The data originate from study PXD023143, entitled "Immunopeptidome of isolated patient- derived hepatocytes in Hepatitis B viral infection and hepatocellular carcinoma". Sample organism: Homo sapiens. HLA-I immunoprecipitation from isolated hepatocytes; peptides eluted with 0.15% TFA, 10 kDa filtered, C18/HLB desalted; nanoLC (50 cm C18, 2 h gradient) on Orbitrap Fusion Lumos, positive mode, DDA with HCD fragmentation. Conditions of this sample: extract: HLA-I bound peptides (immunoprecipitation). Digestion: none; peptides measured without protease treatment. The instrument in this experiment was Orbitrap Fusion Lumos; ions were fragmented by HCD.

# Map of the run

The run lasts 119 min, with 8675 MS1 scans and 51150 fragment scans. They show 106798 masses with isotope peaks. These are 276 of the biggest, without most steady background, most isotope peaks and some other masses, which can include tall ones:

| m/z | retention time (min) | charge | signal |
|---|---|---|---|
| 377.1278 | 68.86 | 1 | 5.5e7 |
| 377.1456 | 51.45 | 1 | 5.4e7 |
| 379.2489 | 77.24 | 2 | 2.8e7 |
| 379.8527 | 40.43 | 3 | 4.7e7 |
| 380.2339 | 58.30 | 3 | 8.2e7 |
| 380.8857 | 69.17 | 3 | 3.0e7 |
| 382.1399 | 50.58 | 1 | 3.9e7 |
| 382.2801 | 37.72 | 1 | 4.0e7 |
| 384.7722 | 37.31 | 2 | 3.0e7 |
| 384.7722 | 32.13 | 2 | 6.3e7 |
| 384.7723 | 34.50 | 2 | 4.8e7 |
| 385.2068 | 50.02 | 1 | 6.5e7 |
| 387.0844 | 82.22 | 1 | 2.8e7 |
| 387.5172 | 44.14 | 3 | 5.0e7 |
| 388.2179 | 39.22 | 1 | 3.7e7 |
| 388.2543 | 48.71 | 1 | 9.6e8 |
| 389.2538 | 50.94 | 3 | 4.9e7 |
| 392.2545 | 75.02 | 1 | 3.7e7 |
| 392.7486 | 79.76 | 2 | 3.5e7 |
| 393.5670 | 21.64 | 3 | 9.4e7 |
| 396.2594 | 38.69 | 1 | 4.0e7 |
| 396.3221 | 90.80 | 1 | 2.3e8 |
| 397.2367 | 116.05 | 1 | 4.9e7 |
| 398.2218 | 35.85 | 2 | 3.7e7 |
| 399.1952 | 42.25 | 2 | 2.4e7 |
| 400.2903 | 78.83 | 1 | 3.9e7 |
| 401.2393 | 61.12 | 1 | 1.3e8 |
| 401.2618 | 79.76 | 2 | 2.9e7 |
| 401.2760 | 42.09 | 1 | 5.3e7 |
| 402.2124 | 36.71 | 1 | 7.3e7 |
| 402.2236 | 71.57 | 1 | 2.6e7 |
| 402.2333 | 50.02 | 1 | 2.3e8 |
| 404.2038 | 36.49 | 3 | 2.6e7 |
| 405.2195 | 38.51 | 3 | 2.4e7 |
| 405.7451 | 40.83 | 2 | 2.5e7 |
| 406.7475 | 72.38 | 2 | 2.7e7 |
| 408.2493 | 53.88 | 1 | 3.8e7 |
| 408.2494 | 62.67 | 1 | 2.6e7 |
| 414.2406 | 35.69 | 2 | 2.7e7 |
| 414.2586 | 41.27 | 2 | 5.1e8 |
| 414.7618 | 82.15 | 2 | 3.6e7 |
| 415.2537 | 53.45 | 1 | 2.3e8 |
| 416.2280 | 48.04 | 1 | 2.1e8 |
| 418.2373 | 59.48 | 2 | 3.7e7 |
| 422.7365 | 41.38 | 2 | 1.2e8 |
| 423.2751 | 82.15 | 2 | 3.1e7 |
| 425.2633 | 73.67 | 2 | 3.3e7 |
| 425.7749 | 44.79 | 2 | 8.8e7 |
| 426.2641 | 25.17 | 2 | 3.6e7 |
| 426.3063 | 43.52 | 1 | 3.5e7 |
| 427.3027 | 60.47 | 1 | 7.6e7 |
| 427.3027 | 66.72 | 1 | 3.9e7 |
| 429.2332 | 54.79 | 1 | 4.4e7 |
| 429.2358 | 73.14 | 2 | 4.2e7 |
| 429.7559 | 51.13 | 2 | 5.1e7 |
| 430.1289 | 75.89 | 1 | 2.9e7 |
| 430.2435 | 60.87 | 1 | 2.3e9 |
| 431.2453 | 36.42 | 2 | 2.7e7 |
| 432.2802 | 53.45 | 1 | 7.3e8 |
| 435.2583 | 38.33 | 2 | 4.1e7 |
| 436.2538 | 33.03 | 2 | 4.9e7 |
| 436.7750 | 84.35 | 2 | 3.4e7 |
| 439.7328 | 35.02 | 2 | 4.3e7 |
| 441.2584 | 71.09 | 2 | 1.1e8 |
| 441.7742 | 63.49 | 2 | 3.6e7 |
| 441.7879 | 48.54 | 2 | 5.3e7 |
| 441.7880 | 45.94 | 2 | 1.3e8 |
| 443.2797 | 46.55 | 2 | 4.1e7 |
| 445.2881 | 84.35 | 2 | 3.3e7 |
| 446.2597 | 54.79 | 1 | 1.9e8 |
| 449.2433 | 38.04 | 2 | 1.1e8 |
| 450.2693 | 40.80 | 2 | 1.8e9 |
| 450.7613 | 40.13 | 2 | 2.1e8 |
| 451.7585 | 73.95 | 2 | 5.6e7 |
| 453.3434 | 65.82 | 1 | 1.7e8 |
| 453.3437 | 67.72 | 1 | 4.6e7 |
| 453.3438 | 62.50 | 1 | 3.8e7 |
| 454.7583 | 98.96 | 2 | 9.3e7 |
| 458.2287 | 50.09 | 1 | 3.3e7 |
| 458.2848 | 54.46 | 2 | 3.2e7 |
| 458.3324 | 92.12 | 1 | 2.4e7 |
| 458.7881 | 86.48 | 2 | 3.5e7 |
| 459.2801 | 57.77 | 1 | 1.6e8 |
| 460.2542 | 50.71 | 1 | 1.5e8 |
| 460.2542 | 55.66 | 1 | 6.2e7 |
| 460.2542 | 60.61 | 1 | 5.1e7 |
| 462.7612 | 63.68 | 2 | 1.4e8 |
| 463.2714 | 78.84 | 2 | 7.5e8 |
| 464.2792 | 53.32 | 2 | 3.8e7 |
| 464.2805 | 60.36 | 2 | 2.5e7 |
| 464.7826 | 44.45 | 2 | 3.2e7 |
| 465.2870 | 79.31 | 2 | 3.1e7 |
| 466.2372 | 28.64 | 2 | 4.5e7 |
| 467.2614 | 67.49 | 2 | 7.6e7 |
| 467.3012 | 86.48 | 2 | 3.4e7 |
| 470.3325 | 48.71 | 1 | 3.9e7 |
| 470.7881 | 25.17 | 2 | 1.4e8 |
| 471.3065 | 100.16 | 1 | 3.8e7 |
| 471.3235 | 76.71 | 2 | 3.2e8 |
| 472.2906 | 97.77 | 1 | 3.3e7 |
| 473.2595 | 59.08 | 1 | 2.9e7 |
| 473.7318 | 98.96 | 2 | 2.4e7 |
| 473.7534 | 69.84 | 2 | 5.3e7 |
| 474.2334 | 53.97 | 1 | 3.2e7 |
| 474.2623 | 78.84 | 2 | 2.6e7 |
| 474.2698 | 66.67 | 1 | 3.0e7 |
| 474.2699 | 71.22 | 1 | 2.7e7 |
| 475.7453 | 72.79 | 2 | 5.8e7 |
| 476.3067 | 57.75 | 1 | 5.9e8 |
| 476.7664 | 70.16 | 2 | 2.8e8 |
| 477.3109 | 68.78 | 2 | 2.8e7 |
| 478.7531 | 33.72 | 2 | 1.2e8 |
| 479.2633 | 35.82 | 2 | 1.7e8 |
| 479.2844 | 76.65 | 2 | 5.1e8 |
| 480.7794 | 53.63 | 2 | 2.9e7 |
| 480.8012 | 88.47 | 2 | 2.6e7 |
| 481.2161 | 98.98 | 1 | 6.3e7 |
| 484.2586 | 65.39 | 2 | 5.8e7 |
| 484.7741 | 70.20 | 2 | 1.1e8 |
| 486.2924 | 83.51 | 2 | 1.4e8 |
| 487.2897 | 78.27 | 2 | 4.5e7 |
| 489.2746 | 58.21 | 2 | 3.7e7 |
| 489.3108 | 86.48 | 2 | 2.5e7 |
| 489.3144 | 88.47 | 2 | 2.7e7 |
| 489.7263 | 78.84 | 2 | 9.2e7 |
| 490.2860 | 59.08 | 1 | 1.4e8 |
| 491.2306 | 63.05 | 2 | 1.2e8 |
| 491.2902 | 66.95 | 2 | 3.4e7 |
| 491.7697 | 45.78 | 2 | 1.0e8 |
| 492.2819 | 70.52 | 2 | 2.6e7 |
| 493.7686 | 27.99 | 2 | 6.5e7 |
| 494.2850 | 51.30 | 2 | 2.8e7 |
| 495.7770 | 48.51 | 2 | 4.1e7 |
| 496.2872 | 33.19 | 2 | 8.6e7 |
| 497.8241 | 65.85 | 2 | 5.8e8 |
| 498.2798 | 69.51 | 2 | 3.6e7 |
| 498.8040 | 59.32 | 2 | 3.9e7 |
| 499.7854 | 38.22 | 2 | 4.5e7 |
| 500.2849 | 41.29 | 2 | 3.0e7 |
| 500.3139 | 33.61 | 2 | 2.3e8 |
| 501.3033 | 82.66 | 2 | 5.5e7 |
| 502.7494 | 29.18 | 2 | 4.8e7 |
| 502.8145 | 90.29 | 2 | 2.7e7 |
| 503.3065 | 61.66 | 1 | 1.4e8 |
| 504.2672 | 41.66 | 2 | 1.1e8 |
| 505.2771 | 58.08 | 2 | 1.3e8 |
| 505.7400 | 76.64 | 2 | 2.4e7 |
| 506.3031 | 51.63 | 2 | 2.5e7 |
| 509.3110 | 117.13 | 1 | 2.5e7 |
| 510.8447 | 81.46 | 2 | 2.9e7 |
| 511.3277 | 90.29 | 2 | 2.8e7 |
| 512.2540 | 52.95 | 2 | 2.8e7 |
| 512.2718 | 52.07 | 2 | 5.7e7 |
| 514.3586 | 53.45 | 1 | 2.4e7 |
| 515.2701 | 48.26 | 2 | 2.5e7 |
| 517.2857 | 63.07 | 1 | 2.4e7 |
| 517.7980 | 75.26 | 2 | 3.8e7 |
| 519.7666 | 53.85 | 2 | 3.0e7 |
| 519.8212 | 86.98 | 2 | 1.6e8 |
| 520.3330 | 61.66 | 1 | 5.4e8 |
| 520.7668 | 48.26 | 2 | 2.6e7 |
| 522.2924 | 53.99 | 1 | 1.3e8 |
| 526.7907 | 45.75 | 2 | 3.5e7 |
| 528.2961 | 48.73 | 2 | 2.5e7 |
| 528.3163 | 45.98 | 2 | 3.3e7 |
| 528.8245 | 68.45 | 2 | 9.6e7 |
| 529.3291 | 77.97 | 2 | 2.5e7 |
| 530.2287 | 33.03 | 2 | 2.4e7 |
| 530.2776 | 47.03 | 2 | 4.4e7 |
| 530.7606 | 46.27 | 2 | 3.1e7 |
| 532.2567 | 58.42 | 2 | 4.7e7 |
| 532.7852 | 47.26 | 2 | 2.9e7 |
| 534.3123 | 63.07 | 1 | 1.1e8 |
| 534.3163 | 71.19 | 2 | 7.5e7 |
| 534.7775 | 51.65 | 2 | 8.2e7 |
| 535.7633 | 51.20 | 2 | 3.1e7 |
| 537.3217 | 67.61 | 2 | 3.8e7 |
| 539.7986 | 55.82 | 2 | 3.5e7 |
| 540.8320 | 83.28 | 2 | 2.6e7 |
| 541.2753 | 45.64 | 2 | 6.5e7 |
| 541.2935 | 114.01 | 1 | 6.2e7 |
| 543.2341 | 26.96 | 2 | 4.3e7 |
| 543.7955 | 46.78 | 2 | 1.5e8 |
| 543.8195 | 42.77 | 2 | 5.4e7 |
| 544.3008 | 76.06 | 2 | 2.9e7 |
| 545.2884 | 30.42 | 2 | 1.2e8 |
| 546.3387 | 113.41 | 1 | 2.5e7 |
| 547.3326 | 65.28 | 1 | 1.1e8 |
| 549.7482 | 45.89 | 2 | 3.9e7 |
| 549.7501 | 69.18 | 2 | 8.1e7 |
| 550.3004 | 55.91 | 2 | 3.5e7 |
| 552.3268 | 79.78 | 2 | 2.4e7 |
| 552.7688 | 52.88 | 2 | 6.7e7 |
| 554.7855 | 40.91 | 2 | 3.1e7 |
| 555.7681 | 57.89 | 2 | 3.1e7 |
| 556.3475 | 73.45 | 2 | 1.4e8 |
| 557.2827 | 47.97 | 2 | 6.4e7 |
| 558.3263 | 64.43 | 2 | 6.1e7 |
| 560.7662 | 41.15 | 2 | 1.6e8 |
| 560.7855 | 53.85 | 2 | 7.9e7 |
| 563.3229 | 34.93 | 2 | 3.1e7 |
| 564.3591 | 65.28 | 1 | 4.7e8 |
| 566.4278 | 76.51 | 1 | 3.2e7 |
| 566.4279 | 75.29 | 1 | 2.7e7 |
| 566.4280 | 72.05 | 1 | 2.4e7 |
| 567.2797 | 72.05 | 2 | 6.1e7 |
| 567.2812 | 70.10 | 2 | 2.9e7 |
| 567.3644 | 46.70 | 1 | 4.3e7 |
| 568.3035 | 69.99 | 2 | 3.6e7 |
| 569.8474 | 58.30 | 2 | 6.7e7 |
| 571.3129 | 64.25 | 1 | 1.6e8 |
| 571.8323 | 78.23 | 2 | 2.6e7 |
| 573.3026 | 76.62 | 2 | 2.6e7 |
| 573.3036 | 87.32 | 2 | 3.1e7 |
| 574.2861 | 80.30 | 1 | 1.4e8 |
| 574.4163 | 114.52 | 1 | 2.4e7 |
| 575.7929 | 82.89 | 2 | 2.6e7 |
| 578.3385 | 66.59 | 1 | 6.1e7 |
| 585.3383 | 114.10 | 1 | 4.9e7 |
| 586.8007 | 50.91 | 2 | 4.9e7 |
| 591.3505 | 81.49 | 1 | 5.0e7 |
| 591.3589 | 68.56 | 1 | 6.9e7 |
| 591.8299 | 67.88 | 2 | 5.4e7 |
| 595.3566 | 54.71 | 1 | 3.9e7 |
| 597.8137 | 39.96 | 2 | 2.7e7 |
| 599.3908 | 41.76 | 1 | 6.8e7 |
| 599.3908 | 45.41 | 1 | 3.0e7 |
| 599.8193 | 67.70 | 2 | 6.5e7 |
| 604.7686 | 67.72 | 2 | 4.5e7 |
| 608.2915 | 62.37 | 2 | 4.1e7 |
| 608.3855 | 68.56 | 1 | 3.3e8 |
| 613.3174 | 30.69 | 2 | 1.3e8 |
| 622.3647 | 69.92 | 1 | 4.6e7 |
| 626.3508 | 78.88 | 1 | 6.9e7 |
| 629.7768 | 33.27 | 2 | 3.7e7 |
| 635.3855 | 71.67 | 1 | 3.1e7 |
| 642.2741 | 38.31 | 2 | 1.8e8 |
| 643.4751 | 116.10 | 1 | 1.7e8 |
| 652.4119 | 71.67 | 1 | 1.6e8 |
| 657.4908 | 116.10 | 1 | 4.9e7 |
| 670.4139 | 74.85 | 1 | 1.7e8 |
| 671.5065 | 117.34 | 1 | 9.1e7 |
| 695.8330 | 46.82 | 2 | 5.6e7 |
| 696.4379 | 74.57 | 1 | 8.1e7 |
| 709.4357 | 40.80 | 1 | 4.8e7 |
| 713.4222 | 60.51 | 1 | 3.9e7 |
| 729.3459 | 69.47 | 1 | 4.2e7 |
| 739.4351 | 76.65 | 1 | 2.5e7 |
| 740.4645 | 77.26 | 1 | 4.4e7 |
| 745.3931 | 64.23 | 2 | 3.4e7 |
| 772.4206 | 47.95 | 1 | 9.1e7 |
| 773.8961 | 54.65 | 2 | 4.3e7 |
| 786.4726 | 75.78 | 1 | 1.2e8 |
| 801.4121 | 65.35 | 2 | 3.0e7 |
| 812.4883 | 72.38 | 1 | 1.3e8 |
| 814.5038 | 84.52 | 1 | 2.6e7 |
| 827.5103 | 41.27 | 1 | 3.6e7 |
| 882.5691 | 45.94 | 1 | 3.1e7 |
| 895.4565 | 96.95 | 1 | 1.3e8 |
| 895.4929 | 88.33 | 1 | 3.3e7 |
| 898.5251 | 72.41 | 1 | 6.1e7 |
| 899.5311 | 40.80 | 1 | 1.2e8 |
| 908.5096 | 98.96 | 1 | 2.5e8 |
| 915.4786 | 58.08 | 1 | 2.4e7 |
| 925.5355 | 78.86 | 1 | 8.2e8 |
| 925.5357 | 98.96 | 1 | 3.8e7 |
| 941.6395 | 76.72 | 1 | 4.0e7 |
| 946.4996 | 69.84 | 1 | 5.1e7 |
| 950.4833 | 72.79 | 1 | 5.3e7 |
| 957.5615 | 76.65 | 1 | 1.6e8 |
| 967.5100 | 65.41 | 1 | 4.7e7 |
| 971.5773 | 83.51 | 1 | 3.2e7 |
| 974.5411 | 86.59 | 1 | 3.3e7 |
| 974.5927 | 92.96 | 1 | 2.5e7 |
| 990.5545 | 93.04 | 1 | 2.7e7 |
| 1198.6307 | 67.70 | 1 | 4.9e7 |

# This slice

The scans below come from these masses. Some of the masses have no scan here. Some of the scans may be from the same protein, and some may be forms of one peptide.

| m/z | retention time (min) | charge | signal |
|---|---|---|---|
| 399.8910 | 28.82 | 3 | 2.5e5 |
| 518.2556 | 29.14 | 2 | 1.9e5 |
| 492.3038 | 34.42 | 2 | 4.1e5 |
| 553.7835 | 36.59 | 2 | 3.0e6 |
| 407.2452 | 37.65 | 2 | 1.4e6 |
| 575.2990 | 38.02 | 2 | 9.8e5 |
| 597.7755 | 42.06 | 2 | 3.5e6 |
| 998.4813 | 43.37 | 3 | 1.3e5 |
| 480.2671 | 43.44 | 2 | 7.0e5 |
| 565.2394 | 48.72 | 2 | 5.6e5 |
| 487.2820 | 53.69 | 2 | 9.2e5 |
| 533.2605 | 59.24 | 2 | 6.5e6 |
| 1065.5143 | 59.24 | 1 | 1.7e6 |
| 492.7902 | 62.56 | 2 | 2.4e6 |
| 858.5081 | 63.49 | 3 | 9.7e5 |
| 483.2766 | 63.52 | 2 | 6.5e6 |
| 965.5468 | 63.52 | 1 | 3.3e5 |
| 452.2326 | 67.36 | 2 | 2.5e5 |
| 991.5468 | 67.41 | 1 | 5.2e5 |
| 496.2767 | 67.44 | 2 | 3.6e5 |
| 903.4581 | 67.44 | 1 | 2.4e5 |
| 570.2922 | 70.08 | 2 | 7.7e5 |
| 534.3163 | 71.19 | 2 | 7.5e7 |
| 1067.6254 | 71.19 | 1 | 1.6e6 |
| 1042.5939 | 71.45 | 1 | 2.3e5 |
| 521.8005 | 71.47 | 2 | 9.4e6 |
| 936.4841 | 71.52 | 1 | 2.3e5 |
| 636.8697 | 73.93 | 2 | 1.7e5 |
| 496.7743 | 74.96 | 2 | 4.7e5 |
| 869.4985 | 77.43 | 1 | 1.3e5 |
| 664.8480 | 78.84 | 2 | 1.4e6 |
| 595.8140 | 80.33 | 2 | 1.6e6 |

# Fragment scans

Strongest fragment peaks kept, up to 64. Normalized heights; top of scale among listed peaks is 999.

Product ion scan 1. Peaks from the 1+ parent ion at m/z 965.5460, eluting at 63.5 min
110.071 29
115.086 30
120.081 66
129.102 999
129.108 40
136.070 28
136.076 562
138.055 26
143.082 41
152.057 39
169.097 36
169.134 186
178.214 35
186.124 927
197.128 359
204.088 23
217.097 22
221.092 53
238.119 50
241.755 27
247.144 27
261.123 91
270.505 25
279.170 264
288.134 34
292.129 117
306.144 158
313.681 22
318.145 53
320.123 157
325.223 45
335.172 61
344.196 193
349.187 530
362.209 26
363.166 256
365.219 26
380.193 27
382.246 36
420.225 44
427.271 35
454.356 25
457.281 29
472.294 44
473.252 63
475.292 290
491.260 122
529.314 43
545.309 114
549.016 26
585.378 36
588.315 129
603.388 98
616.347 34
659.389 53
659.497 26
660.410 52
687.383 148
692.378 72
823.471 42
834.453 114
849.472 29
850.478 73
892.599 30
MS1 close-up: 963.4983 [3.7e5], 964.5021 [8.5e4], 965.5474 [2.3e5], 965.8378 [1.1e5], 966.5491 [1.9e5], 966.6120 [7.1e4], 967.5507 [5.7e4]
Proposed peptide: AAYGKPVFL
Match confidence: very high
Identified fragments: 115.086 (a2), 120.081 (imm F), 136.076 (imm Y), 143.082 (b2), 279.170 (y2), 292.129 (int(AYG)), 306.144 (b3), 325.223 (int(KPV)), 335.172 (a4), 344.196 (int(PVF)), 349.187 (int(YGK)), 363.166 (b4), 382.246 (int(GKPV)), 420.225 (int(AYGK)), 457.281 (y4-H2O), 472.294 (int(KPVF)), 473.252 (b5-H2O), 475.292 (y4), 491.260 (b5), 588.315 (b6), 603.388 (y5), 659.389 (a7), 660.410 (y6), 687.383 (b7), 823.471 (y7), 834.453 (b8)

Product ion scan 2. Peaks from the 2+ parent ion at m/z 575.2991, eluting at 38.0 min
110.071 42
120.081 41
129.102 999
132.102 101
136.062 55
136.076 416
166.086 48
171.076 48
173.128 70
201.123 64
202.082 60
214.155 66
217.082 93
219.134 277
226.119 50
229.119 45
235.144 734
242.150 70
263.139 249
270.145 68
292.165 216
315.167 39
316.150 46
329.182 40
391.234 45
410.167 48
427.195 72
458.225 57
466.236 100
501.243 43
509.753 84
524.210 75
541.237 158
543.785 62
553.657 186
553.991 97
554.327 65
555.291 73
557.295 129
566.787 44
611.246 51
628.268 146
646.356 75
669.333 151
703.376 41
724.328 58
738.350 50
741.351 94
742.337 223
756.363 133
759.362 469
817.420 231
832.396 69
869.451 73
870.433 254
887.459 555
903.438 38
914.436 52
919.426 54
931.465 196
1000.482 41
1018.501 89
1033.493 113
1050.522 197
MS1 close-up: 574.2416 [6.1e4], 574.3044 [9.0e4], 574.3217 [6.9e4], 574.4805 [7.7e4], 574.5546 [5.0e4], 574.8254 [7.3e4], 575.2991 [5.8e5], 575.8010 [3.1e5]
Proposed peptide: VYKPSAGNNSL
Match confidence: very high
Identified fragments: 132.102 (y1), 136.076 (imm Y), 201.123 (y2-H2O), 202.082 (int(NS)), 219.134 (y2), 235.144 (a2), 263.139 (b2), 292.165 (int(YK)), 315.167 (y3-H2O), 316.150 (y3-NH3), 391.234 (b3), 427.195 (int(PSAGN)), 466.236 (b9++), 501.243 (b10-NH3++), 509.753 (b10++), 541.237 (int(PSAGNN)), 566.787 (parent-NH3++), 646.356 (b6), 703.376 (b7), 741.351 (y8-H2O), 742.337 (y8-NH3), 759.362 (y8), 817.420 (b8), 869.451 (y9-H2O), 870.433 (y9-NH3), 887.459 (y9), 914.436 (b9-NH3), 931.465 (b9), 1000.482 (b10-H2O), 1018.501 (b10), 1033.493 (y10-NH3), 1050.522 (y10)

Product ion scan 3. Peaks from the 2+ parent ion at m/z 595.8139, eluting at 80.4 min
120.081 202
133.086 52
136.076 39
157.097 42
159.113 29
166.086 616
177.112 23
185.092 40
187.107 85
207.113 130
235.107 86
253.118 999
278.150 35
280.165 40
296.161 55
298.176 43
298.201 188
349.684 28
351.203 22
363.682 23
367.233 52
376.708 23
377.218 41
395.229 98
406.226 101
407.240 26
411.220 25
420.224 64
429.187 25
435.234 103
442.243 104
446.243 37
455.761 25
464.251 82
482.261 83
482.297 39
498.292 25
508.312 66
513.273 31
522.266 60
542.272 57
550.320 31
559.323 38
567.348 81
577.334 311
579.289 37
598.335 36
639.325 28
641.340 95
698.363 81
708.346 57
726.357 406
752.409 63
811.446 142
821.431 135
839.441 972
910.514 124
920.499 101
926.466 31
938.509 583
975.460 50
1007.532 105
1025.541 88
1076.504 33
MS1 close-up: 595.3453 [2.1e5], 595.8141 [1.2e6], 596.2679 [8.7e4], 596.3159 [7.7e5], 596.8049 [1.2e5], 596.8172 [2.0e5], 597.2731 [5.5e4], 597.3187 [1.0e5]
Proposed peptide: SPIHSGFLVSF
Match confidence: very high
Identified fragments: 120.081 (imm F), 157.097 (a2), 159.113 (int(VS-CO)), 166.086 (y1), 185.092 (b2), 187.107 (int(VS)), 235.107 (y2-H2O), 253.118 (y2), 280.165 (b3-H2O), 298.176 (b3), 363.682 (b7++), 407.240 (a4), 411.220 (b8-H2O++), 420.224 (b8++), 429.187 (int(HSGF)), 435.234 (b4), 513.273 (b10++), 522.266 (b5), 579.289 (b6), 639.325 (int(PIHSGF)), 698.363 (a7), 708.346 (b7-H2O), 726.357 (b7), 811.446 (a8), 821.431 (b8-H2O), 839.441 (b8), 910.514 (a9), 920.499 (b9-H2O), 938.509 (b9), 1007.532 (b10-H2O), 1025.541 (b10)

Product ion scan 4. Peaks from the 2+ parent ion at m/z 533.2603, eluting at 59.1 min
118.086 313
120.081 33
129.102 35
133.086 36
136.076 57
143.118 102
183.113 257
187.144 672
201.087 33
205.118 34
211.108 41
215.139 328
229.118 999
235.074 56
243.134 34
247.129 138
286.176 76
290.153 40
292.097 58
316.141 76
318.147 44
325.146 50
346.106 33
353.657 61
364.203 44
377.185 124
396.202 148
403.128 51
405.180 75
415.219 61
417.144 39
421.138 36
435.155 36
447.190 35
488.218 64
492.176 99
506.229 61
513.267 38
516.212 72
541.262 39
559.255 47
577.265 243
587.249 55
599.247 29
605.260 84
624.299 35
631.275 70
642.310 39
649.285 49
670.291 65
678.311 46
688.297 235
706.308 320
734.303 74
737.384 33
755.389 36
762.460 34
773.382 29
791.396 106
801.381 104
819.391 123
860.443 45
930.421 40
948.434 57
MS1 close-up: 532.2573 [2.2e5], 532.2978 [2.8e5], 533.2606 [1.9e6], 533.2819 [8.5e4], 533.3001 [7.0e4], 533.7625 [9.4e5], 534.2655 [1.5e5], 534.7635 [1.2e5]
Proposed peptide: TLAESM[Oxidation]GIEV
Match confidence: very high
Identified fragments: 118.086 (y1), 187.144 (a2), 201.087 (int(AE)), 215.139 (b2), 229.118 (y2-H2O), 235.074 (int(SM[Oxidation])), 243.134 (int(IE)), 247.129 (y2), 286.176 (b3), 292.097 (int(SM[Oxidation]G)), 318.147 (int(M[Oxidation]GI)), 405.180 (int(SM[Oxidation]GI)), 415.219 (b4), 421.138 (int(ESM[Oxidation]G)), 435.155 (int(AESM[Oxidation])), 447.190 (int(M[Oxidation]GIE)), 631.275 (b6-H2O), 642.310 (b7-CH4SO), 649.285 (b6), 678.311 (a7), 688.297 (b7-H2O), 706.308 (b7), 755.389 (b8-CH4SO), 791.396 (a8), 801.381 (b8-H2O), 819.391 (b8), 930.421 (b9-H2O), 948.434 (b9)

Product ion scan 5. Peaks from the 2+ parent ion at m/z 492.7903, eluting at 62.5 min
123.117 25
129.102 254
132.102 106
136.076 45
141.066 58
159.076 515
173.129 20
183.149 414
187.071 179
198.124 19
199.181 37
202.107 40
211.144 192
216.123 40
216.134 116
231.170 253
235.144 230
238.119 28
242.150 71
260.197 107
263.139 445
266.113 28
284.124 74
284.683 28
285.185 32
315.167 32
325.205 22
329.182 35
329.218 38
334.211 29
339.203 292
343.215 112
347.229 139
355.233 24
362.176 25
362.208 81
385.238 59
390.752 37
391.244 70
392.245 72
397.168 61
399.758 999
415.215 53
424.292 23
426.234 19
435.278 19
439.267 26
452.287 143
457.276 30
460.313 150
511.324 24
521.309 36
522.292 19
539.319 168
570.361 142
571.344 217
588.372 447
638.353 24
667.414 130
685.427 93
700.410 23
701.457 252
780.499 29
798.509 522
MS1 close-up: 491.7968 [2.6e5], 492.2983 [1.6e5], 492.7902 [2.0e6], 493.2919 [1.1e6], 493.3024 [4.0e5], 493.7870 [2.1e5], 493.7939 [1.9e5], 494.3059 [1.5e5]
Proposed peptide: DAPIQLSKI
Match confidence: very high
Identified fragments: 132.102 (y1), 159.076 (a2), 183.149 (int(PI-CO)), 187.071 (b2), 198.124 (int(SK-H2O)), 211.144 (int(PI)), 216.134 (int(SK)), 242.150 (int(IQ)), 260.197 (y2), 266.113 (b3-H2O), 284.124 (b3), 329.182 (int(QLS)), 329.218 (y3-H2O), 339.203 (int(PIQ)), 347.229 (y3), 355.233 (int(IQL)), 390.752 (y7-H2O++), 391.244 (y7-NH3++), 399.758 (y7++), 435.278 (y8++), 452.287 (int(PIQL)), 457.276 (int(QLSK)), 460.313 (y4), 539.319 (int(PIQLS)), 570.361 (y5-H2O), 571.344 (y5-NH3), 588.372 (y5), 638.353 (b6), 667.414 (int(PIQLSK)), 701.457 (y6), 780.499 (y7-H2O), 798.509 (y7)

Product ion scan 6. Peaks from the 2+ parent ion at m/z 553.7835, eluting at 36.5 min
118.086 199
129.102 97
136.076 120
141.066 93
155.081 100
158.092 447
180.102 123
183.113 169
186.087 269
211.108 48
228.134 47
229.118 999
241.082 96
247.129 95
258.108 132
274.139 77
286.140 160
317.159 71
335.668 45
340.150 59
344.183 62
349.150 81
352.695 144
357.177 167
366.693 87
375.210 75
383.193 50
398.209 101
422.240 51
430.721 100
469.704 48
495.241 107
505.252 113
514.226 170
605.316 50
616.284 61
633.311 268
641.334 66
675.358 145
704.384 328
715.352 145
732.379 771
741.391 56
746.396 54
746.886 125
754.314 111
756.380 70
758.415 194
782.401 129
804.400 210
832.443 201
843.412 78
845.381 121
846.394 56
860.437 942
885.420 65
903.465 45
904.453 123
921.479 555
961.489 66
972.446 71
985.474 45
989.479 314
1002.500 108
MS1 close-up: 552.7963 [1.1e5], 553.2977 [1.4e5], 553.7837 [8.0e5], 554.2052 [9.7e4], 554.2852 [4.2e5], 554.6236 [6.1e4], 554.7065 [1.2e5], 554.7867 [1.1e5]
Proposed peptide: NAYRQVQEV
Match confidence: very high
Identified fragments: 118.086 (y1), 136.076 (imm Y), 158.092 (a2), 186.087 (b2), 228.134 (int(QV)), 229.118 (y2-H2O), 247.129 (y2), 258.108 (int(QE)), 317.159 (b5++), 349.150 (b3), 357.177 (y3-H2O), 366.693 (b6++), 430.721 (b7++), 495.241 (b8++), 505.252 (b4), 605.316 (a5), 616.284 (b5-NH3), 633.311 (b5), 704.384 (a6), 715.352 (b6-NH3), 732.379 (b6), 741.391 (y6-NH3), 758.415 (y6), 832.443 (a7), 843.412 (b7-NH3), 860.437 (b7), 903.465 (y7-H2O), 904.453 (y7-NH3), 921.479 (y7), 961.489 (a8), 972.446 (b8-NH3), 989.479 (b8)

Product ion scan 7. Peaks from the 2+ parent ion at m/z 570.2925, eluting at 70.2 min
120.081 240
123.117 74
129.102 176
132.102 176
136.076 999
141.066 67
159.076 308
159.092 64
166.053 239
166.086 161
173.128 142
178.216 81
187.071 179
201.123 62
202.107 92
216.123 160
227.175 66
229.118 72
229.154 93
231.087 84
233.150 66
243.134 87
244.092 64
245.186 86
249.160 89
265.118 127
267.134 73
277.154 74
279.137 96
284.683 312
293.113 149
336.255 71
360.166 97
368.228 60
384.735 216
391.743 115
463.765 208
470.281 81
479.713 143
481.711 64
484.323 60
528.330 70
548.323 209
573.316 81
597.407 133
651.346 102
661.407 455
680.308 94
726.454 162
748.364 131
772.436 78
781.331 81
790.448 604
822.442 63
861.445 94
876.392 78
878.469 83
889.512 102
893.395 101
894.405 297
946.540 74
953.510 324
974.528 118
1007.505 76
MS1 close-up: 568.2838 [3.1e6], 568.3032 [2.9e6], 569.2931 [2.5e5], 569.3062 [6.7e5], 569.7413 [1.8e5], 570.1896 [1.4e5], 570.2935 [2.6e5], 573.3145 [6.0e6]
Proposed peptide: DAYEIRLLM[Oxidation]
Match confidence: very high
Identified fragments: 136.076 (imm Y), 159.076 (a2), 166.053 (y1), 187.071 (b2), 227.175 (int(LL)), 243.134 (int(EI)), 265.118 (int(YE-CO)), 279.137 (y2), 293.113 (int(YE)), 484.323 (y4-CH4SO), 548.323 (y4), 597.407 (y5-CH4SO), 661.407 (y5), 726.454 (y6-CH4SO), 748.364 (b6), 772.436 (y6-H2O), 790.448 (y6), 861.445 (b7), 889.512 (y7-CH4SO), 946.540 (a8), 953.510 (y7), 974.528 (b8)

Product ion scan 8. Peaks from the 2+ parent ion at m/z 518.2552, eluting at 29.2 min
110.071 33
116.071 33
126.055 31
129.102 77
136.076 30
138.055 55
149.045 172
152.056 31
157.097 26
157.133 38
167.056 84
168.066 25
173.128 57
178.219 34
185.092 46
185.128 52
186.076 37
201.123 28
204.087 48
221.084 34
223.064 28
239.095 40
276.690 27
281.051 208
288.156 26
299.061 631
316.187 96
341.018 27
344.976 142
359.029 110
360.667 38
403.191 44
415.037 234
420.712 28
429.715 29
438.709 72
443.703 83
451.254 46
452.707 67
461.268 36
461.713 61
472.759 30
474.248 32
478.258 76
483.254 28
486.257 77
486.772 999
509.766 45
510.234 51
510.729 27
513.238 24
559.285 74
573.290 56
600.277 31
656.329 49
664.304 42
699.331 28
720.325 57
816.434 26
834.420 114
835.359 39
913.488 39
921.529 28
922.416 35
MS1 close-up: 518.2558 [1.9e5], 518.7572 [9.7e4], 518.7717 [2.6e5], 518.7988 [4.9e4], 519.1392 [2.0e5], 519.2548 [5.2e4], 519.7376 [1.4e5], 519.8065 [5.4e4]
Proposed peptide: IANHHM[Oxidation]PSI
Match confidence: high
Identified fragments: 110.071 (imm H), 157.133 (a2), 185.128 (b2), 201.123 (y2-H2O), 316.187 (y3), 360.667 (b6++), 429.715 (y8-CH4SO++), 443.703 (b8-H2O++), 452.707 (b8++), 461.713 (y8++), 486.257 (parent-CH4SO++), 573.290 (b5), 600.277 (y5), 656.329 (b6-CH4SO), 720.325 (b6), 922.416 (y8)

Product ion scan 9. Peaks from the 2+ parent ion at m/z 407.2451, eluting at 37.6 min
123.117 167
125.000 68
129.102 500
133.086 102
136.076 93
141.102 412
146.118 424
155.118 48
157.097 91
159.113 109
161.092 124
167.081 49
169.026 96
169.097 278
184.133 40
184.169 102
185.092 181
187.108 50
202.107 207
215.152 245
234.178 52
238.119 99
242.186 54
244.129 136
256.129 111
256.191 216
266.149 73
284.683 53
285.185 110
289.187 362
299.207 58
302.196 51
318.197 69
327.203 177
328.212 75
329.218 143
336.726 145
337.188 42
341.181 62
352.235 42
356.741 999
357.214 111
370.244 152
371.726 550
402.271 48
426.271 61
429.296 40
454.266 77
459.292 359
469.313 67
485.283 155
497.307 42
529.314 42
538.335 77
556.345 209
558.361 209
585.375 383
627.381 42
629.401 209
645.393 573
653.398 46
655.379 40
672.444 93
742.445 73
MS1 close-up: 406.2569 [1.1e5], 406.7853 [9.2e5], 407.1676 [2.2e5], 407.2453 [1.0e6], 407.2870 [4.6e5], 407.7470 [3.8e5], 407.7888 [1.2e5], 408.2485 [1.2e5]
Proposed peptide: APSVGIKAA
Match confidence: very high
Identified fragments: 141.102 (a2), 161.092 (y2), 169.097 (b2), 238.119 (b3-H2O), 244.129 (int(SVG)), 256.129 (b3), 289.187 (y3), 299.207 (int(GIK)), 318.197 (b7-H2O++), 327.203 (b7++), 337.188 (b4-H2O), 341.181 (int(PSVG)), 357.214 (int(SVGI)), 370.244 (int(GIKA)), 371.726 (y8++), 402.271 (y4), 454.266 (int(PSVGI)), 459.292 (y5), 558.361 (y6), 627.381 (y7-H2O), 645.393 (y7), 653.398 (b7), 742.445 (y8)

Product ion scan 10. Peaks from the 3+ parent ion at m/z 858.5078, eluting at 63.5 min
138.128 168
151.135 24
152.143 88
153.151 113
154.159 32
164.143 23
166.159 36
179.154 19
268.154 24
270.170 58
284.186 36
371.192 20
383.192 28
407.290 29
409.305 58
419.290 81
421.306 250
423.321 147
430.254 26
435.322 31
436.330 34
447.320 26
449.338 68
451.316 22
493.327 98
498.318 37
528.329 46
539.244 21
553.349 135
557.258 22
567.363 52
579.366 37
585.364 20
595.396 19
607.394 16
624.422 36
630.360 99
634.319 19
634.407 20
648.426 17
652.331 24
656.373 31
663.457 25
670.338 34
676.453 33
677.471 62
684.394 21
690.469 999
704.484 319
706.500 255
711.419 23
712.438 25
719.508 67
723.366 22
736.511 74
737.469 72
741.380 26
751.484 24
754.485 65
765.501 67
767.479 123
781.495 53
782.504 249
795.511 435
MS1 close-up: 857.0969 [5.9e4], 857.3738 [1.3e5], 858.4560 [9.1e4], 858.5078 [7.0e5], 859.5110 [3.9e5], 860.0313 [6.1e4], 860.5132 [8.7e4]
Proposed peptide: not identified

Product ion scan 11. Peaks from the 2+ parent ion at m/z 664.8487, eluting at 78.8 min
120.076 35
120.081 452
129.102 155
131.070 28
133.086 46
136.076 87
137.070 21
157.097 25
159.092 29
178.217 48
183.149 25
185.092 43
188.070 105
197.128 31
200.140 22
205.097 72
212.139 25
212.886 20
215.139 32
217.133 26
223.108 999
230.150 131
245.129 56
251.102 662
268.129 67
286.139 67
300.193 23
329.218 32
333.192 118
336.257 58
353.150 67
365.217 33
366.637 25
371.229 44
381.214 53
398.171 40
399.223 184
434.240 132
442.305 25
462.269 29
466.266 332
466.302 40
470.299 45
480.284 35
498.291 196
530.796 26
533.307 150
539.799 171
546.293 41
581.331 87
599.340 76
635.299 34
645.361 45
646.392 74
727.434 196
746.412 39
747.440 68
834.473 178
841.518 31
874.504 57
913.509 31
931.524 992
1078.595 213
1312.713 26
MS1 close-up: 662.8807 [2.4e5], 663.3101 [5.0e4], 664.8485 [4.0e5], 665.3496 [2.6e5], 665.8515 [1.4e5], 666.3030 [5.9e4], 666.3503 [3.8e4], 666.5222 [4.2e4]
Proposed peptide: SYFPSTIVTKW
Match confidence: very high
Identified fragments: 120.081 (imm F), 136.076 (imm Y), 157.097 (int(PS-CO)), 159.092 (imm W), 185.092 (int(PS)), 197.128 (int(TI-H2O)), 205.097 (y1), 212.139 (int(TK-H2O)), 215.139 (int(TI)), 217.133 (int(FP-CO)), 223.108 (a2), 230.150 (int(TK)), 245.129 (int(FP)), 251.102 (b2), 268.129 (int(PST-H2O)), 286.139 (int(PST)), 329.218 (int(VTK)), 333.192 (y2), 365.217 (y6-H2O++), 398.171 (b3), 399.223 (int(PSTI)), 434.240 (y3), 442.305 (int(IVTK)), 466.266 (y8++), 498.291 (int(PSTIV)), 530.796 (y9-H2O++), 533.307 (y4), 539.799 (y9++), 599.340 (int(PSTIVT)), 646.392 (y5), 747.440 (y6), 834.473 (y7), 913.509 (y8-H2O), 931.524 (y8), 1078.595 (y9)

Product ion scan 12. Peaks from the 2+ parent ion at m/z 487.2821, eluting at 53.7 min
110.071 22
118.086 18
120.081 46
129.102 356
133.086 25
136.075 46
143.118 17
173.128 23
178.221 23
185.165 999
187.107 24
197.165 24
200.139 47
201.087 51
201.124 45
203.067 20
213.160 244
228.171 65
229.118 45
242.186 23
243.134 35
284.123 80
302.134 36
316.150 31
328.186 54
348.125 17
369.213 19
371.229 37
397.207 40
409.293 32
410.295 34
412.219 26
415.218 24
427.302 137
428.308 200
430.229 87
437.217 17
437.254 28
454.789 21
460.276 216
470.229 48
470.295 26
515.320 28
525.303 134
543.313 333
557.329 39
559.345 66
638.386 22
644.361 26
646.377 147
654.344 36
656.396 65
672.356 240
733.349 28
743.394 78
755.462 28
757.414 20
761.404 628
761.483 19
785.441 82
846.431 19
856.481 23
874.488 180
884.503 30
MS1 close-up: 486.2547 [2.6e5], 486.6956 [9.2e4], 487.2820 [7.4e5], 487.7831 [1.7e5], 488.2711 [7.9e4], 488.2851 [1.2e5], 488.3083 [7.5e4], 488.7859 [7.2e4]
Proposed peptide: VLDSVKLEA
Match confidence: very high
Identified fragments: 185.165 (a2), 187.107 (int(SV)), 201.087 (y2-H2O), 201.124 (int(LD-CO)), 203.067 (int(DS)), 213.160 (b2), 228.171 (int(VK)), 229.118 (int(LD)), 242.186 (int(KL)), 243.134 (int(LE)), 284.123 (int(DSV-H2O)), 302.134 (int(DSV)), 316.150 (int(LDS)), 328.186 (b3), 371.229 (int(KLE)), 397.207 (b4-H2O), 415.218 (b4), 430.229 (int(DSVK)), 460.276 (y4), 470.295 (int(VKLE)), 559.345 (y5), 646.377 (y6), 743.394 (y7-H2O), 755.462 (b7), 761.404 (y7), 856.481 (y8-H2O), 874.488 (y8), 884.503 (b8)

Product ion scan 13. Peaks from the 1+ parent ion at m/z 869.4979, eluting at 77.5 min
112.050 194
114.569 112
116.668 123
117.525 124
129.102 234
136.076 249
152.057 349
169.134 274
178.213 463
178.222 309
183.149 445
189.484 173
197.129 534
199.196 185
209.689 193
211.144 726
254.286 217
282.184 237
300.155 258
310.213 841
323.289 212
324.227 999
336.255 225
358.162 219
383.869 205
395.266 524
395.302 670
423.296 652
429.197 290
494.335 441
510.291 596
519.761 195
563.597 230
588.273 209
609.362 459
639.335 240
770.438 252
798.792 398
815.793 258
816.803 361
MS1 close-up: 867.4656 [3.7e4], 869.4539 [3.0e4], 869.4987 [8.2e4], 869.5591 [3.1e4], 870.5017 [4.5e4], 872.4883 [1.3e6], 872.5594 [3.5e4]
Proposed peptide: VPILADEI
Match confidence: high
Identified fragments: 169.134 (a2), 197.129 (b2), 300.155 (int(LAD)), 310.213 (b3), 324.227 (int(PIL)), 358.162 (y3-H2O), 395.266 (int(PILA)), 395.302 (a4), 423.296 (b4), 429.197 (y4-H2O), 494.335 (b5), 510.291 (int(PILAD)), 609.362 (b6), 639.335 (int(PILADE)), 770.438 (y7)

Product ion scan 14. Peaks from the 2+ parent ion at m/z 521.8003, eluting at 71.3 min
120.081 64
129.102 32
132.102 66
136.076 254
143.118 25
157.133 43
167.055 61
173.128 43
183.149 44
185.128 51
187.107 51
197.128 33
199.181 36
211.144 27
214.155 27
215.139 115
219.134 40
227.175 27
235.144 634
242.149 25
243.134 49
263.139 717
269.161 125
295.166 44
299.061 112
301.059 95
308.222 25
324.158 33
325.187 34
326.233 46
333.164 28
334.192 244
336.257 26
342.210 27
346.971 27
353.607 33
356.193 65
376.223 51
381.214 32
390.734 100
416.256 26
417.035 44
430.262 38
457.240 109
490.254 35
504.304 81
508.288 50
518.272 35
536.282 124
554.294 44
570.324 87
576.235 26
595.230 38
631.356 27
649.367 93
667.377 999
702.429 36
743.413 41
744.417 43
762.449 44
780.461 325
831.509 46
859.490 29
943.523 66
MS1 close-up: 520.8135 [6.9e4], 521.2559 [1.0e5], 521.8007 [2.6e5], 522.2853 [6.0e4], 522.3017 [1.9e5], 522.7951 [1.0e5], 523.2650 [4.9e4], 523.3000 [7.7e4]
Proposed peptide: VYLPLTSHI
Match confidence: very high
Identified fragments: 132.102 (y1), 136.076 (imm Y), 183.149 (int(LP-CO)), 197.128 (int(LT-H2O)), 211.144 (int(LP)), 215.139 (int(LT)), 235.144 (a2), 263.139 (b2), 269.161 (y2), 325.187 (y6-H2O++), 334.192 (y6++), 356.193 (y3), 376.223 (b3), 390.734 (y7++), 457.240 (y4), 536.282 (int(PLTSH)), 570.324 (y5), 649.367 (y6-H2O), 667.377 (y6), 762.449 (y7-H2O), 780.461 (y7), 943.523 (y8)

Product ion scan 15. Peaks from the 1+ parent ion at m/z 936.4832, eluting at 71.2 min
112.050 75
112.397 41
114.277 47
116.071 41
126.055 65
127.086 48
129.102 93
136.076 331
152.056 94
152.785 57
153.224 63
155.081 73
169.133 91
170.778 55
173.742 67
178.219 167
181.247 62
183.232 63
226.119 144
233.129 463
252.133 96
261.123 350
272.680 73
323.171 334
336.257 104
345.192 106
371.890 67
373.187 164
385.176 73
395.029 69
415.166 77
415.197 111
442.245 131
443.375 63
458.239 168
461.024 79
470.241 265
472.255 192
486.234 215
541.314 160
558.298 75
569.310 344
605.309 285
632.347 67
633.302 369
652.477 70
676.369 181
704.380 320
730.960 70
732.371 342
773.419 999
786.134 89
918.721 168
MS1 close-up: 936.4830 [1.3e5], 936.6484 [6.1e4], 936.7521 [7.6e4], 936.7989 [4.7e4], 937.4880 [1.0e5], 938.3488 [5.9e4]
Proposed peptide: YPPGAFVSV
Match confidence: very high
Identified fragments: 136.076 (imm Y), 226.119 (int(PGA)), 233.129 (a2), 252.133 (int(PPG)), 261.123 (b2), 323.171 (int(PPGA)), 373.187 (int(PGAF)), 415.197 (b4), 458.239 (a5), 470.241 (int(PPGAF)), 472.255 (int(PGAFV)), 486.234 (b5), 569.310 (int(PPGAFV)), 605.309 (a6), 633.302 (b6), 676.369 (y7), 704.380 (a7), 732.371 (b7), 773.419 (y8)

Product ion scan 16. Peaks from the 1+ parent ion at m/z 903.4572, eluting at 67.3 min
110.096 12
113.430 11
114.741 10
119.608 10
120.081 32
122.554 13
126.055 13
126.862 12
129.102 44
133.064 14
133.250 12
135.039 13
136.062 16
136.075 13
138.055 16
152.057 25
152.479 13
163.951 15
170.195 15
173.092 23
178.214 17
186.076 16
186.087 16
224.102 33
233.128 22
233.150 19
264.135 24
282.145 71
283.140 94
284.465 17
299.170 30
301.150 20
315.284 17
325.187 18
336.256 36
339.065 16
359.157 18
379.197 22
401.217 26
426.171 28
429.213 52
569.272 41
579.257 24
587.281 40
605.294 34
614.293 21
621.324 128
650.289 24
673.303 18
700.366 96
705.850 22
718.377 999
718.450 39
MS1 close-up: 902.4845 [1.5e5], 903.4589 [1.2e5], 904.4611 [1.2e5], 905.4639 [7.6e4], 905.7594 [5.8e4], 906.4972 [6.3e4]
Proposed peptide: NAPPSFGTL
Match confidence: high
Identified fragments: 120.081 (imm F), 186.087 (b2), 233.150 (y2), 264.135 (int(PPS-H2O)), 282.145 (int(PPS)), 283.140 (b3), 429.213 (int(PPSF)), 587.281 (int(PPSFGT)), 614.293 (b6), 621.324 (y6), 700.366 (y7-H2O), 718.377 (y7)

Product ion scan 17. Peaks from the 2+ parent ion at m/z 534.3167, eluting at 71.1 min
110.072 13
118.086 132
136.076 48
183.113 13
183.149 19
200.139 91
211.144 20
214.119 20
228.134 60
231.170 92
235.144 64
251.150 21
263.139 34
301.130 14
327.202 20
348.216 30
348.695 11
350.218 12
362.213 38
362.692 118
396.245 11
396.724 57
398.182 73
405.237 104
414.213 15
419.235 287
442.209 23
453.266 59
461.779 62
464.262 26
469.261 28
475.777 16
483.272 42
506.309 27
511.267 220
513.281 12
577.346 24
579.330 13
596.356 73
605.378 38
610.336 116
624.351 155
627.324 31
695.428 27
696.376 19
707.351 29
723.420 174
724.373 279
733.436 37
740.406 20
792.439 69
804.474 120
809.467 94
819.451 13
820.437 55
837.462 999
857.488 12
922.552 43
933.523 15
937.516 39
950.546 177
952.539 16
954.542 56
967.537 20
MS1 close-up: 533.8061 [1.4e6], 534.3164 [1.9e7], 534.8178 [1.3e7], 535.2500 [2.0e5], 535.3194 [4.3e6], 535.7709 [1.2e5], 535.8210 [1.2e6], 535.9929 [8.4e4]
Proposed peptide: IPYHIVNIV
Match confidence: very high
Identified fragments: 110.072 (imm H), 118.086 (y1), 136.076 (imm Y), 183.149 (a2), 200.139 (int(NI-CO)), 211.144 (b2), 214.119 (int(VN)), 228.134 (int(NI)), 231.170 (y2), 251.150 (int(HI)), 301.130 (int(YH)), 327.202 (y3-H2O), 350.218 (int(HIV)), 362.213 (b6++), 398.182 (int(PYH)), 414.213 (int(YHI)), 419.235 (b7++), 464.262 (int(HIVN)), 469.261 (y8-NH3++), 475.777 (b8++), 483.272 (a4), 511.267 (b4), 513.281 (int(YHIV)), 596.356 (a5), 610.336 (int(PYHIV)), 624.351 (b5), 695.428 (a6), 723.420 (b6), 724.373 (int(PYHIVN)), 809.467 (a7), 819.451 (b7-H2O), 820.437 (b7-NH3), 837.462 (b7), 857.488 (y7), 922.552 (a8), 933.523 (b8-NH3), 937.516 (y8-NH3), 950.546 (b8), 954.542 (y8)
Probably co-isolated: VYAQVARLF, 2+, precursor 533.81. Ions: 263.139 (b2), 506.309 (y4), 605.378 (y5), 733.436 (y6), 804.474 (y7), 967.537 (y8)

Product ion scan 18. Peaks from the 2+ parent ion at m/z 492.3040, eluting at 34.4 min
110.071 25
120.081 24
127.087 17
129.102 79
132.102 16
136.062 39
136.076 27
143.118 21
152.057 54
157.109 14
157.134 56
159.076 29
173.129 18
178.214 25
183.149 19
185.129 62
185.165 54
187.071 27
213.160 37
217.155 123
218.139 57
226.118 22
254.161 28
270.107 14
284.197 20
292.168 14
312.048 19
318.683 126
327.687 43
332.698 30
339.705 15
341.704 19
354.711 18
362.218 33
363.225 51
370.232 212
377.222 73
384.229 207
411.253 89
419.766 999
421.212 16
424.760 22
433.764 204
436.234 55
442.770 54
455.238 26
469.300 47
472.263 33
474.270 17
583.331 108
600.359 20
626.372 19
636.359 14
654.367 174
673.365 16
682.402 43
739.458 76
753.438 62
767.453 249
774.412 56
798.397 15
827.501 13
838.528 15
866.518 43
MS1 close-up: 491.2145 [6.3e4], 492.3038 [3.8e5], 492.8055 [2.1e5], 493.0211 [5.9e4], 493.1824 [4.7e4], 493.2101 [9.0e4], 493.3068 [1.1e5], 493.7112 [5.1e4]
Proposed peptide: RPNSKALVV
Match confidence: very high
Identified fragments: 217.155 (y2), 254.161 (b2), 284.197 (int(ALV)), 292.168 (b5++), 318.683 (b6-H2O++), 327.687 (b6++), 384.229 (b7++), 424.760 (b8-H2O++), 433.764 (b8++), 455.238 (b4), 583.331 (b5), 626.372 (a6), 636.359 (b6-H2O), 654.367 (b6), 739.458 (a7), 767.453 (b7), 827.501 (y8), 838.528 (a8), 866.518 (b8)

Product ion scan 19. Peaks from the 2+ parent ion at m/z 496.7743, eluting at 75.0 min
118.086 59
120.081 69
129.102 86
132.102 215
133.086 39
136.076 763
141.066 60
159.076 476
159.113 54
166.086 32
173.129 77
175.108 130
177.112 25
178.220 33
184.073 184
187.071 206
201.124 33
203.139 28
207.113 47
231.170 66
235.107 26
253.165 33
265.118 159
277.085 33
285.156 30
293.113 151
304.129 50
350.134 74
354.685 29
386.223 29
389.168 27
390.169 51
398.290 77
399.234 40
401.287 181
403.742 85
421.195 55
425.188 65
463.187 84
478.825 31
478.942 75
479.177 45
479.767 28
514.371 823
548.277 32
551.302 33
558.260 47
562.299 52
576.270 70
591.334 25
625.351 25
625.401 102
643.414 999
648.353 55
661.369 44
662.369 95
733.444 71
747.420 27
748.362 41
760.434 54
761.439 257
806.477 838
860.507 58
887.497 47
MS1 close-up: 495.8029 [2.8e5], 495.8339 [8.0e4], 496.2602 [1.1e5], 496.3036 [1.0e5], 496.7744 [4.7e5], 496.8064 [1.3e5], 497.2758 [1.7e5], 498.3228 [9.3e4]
Compared with scan 7, the neutral mass is about 147.04 Da lighter. Shared peaks include scan 7's b2 and b6. Moved by the same mass: scan 7's y2 to 132.102 (y1 here), y4 to 401.287 (y3 here), y5 to 514.371 (y4 here), y6 to 643.414 (y5 here), y7 to 806.477 (y6 here).
Proposed peptide: DAYEIRLL
Match confidence: very high
Identified fragments: 132.102 (y1), 136.076 (imm Y), 159.076 (a2), 187.071 (b2), 207.113 (int(AY-CO)), 235.107 (int(AY)), 265.118 (int(YE-CO)), 293.113 (int(YE)), 350.134 (b3), 399.234 (int(EIR)), 401.287 (y3), 403.742 (y6++), 479.177 (b4), 514.371 (y4), 562.299 (int(YEIR)), 625.401 (y5-H2O), 643.414 (y5), 748.362 (b6), 806.477 (y6)

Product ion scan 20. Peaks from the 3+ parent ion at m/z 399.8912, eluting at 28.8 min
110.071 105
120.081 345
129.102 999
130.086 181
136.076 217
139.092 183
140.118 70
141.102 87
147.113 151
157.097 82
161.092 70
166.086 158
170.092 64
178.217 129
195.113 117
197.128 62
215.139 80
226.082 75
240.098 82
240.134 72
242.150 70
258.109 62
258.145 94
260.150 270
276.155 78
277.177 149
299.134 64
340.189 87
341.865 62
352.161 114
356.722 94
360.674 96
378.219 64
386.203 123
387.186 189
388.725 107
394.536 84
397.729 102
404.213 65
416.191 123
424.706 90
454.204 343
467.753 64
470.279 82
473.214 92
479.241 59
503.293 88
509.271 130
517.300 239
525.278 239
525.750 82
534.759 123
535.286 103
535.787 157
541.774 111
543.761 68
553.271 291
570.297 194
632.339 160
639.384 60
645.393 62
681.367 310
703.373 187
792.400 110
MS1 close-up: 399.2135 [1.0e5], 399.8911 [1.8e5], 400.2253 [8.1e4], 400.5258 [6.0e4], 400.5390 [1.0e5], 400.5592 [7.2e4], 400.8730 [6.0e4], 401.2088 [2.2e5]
Proposed peptide: [Gln->pyro-Glu]-QGERVKIQEK
Match confidence: very high
Identified fragments: 129.102 (y1-H2O), 130.086 (y1-NH3), 147.113 (y1), 258.145 (y2-H2O), 276.155 (y2), 386.203 (y3-H2O), 387.186 (y3-NH3), 388.725 (b7-H2O++), 397.729 (b7++), 404.213 (y3), 454.204 (b4), 517.300 (y4), 525.278 (a5), 553.271 (b5), 645.393 (y5), 681.367 (b6)

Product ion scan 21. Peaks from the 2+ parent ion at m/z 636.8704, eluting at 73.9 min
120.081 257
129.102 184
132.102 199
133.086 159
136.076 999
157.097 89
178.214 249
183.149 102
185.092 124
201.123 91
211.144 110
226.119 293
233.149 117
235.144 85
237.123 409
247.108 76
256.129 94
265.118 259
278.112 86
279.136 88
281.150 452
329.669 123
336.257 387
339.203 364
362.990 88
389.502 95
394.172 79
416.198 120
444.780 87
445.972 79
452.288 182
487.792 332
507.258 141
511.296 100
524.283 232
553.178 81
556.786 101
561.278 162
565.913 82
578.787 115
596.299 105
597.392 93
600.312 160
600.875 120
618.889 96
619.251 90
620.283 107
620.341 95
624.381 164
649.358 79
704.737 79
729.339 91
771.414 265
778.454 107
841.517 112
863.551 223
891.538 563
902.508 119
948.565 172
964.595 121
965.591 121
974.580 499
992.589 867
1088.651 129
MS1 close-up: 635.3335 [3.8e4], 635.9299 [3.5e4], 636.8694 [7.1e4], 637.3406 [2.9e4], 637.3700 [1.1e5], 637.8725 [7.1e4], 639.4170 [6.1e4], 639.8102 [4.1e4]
Proposed peptide: SPAVRLPGITYV
Match confidence: very high
Identified fragments: 136.076 (imm Y), 157.097 (a2), 185.092 (b2), 256.129 (b3), 281.150 (y2), 487.792 (b10-H2O++), 511.296 (b5), 624.381 (b6), 649.358 (y6), 778.454 (b8), 863.551 (a9), 891.538 (b9), 964.595 (a10), 965.591 (a10 M+1), 974.580 (b10-H2O), 992.589 (b10), 1088.651 (y10)

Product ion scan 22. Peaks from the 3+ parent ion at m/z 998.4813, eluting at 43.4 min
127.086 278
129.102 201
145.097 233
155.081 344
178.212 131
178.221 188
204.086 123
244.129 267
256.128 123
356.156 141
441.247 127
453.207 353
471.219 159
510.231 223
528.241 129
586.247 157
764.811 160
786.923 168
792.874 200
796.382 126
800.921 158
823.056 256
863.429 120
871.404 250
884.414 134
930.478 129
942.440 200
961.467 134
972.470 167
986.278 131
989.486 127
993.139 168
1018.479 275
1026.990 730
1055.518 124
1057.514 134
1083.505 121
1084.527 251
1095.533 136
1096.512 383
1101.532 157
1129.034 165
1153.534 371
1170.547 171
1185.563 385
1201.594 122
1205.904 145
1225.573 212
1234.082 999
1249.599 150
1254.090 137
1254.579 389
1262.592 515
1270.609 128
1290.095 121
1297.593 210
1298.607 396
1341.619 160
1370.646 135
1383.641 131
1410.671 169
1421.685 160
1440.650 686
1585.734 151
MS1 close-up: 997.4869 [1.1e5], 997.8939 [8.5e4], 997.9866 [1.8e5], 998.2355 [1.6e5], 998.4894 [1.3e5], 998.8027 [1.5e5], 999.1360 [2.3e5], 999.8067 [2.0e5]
Proposed peptide: no peptide assigned

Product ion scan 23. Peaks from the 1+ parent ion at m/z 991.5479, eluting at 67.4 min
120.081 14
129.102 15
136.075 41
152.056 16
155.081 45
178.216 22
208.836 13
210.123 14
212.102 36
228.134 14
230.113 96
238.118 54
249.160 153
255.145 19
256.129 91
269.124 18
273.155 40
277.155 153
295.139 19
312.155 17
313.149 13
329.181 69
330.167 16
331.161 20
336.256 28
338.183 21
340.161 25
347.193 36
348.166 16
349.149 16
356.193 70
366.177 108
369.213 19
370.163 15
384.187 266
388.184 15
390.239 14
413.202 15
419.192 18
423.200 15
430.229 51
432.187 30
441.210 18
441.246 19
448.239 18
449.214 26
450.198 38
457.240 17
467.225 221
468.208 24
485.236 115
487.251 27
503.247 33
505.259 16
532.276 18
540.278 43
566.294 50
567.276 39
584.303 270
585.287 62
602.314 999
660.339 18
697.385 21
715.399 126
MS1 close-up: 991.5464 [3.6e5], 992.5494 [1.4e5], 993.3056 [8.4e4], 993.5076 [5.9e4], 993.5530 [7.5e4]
Proposed peptide: YIIPGTQTV
Match confidence: very high
Identified fragments: 136.075 (imm Y), 155.081 (int(PG)), 212.102 (int(TQ-H2O)), 230.113 (int(TQ)), 238.118 (int(PGT-H2O)), 249.160 (a2), 256.129 (int(PGT)), 277.155 (b2), 313.149 (int(TQT-H2O)), 329.181 (y3-H2O), 331.161 (int(TQT)), 347.193 (y3), 369.213 (int(IPGT)), 384.187 (int(PGTQ)), 388.184 (int(GTQT)), 390.239 (b3), 430.229 (y4-H2O), 448.239 (y4), 485.236 (int(PGTQT)), 487.251 (y5-H2O), 505.259 (y5), 584.303 (y6-H2O), 585.287 (y6-NH3), 602.314 (y6), 697.385 (y7-H2O), 715.399 (y7)

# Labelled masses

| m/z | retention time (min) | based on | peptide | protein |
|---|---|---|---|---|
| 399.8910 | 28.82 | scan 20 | [Gln->pyro-Glu]-QGERVKIQEK | APOH |
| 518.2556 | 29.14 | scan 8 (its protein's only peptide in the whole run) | IANHHM[Oxidation]PSI | SHC2 (rests on one peptide) |
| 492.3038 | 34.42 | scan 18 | RPNSKALVV | SLC22A10 |
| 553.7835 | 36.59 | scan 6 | NAYRQVQEV | FRMD8 |
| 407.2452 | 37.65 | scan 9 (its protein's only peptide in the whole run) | APSVGIKAA | PSMA2 (rests on one peptide) |
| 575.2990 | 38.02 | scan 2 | VYKPSAGNNSL | APOH |
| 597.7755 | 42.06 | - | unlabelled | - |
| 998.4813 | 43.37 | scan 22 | unlabelled | - |
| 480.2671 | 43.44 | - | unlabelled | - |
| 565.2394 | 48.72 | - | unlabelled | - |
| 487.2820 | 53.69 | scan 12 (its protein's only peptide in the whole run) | VLDSVKLEA | TBCA (rests on one peptide) |
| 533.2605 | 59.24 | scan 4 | TLAESM[Oxidation]GIEV | TAT |
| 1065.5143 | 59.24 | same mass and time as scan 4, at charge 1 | TLAESM[Oxidation]GIEV | TAT |
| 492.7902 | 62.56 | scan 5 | DAPIQLSKI | ABCF3 |
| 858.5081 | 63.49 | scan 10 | unlabelled | - |
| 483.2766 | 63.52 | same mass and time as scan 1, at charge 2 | AAYGKPVFL | LCAT |
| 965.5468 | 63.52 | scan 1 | AAYGKPVFL | LCAT |
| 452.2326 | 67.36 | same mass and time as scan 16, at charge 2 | NAPPSFGTL | TP53BP2 |
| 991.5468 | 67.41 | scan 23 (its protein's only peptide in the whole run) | YIIPGTQTV | DAO (rests on one peptide) |
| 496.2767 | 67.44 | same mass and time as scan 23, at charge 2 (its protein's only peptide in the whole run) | YIIPGTQTV | DAO (rests on one peptide) |
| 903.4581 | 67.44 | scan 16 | NAPPSFGTL | TP53BP2 |
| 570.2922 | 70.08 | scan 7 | DAYEIRLLM[Oxidation] | PEX11B |
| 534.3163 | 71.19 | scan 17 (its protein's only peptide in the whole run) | IPYHIVNIV | SARS1 (rests on one peptide) |
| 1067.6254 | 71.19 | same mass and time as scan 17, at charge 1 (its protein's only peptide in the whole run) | IPYHIVNIV | SARS1 (rests on one peptide) |
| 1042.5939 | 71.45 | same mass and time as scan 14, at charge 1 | VYLPLTSHI | SNX8 |
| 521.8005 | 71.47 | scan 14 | VYLPLTSHI | SNX8 |
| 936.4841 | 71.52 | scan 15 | YPPGAFVSV | PLAA |
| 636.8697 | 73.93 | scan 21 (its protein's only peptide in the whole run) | SPAVRLPGITYV | DOP1A (rests on one peptide) |
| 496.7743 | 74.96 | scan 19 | DAYEIRLL | PEX11B |
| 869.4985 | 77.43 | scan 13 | VPILADEI | TAT |
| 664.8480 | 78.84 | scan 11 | SYFPSTIVTKW | SLC22A10 |
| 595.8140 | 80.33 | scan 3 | SPIHSGFLVSF | ANK3 (or a close relative) |

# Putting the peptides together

- Scans 2 and 20: 2 peptides of Beta-2-glycoprotein 1 (APOH, P02749). These scans cover residues 155-165 and 276-285 of its 345 residues.
- Scans 4 and 13: 2 peptides of Tyrosine aminotransferase (TAT, P17735). These scans cover residues 174-183 and 242-249 of its 454 residues.
- Scans 7 and 19: 2 peptides of Peroxisomal membrane protein 11B (PEX11B, O96011). These scans cover residues 138-146 of its 259 residues.
- Scans 11 and 18: 2 peptides of Solute carrier family 22 member 10 (SLC22A10, Q63ZE4). These scans cover residues 125-135 and 226-234 of its 541 residues.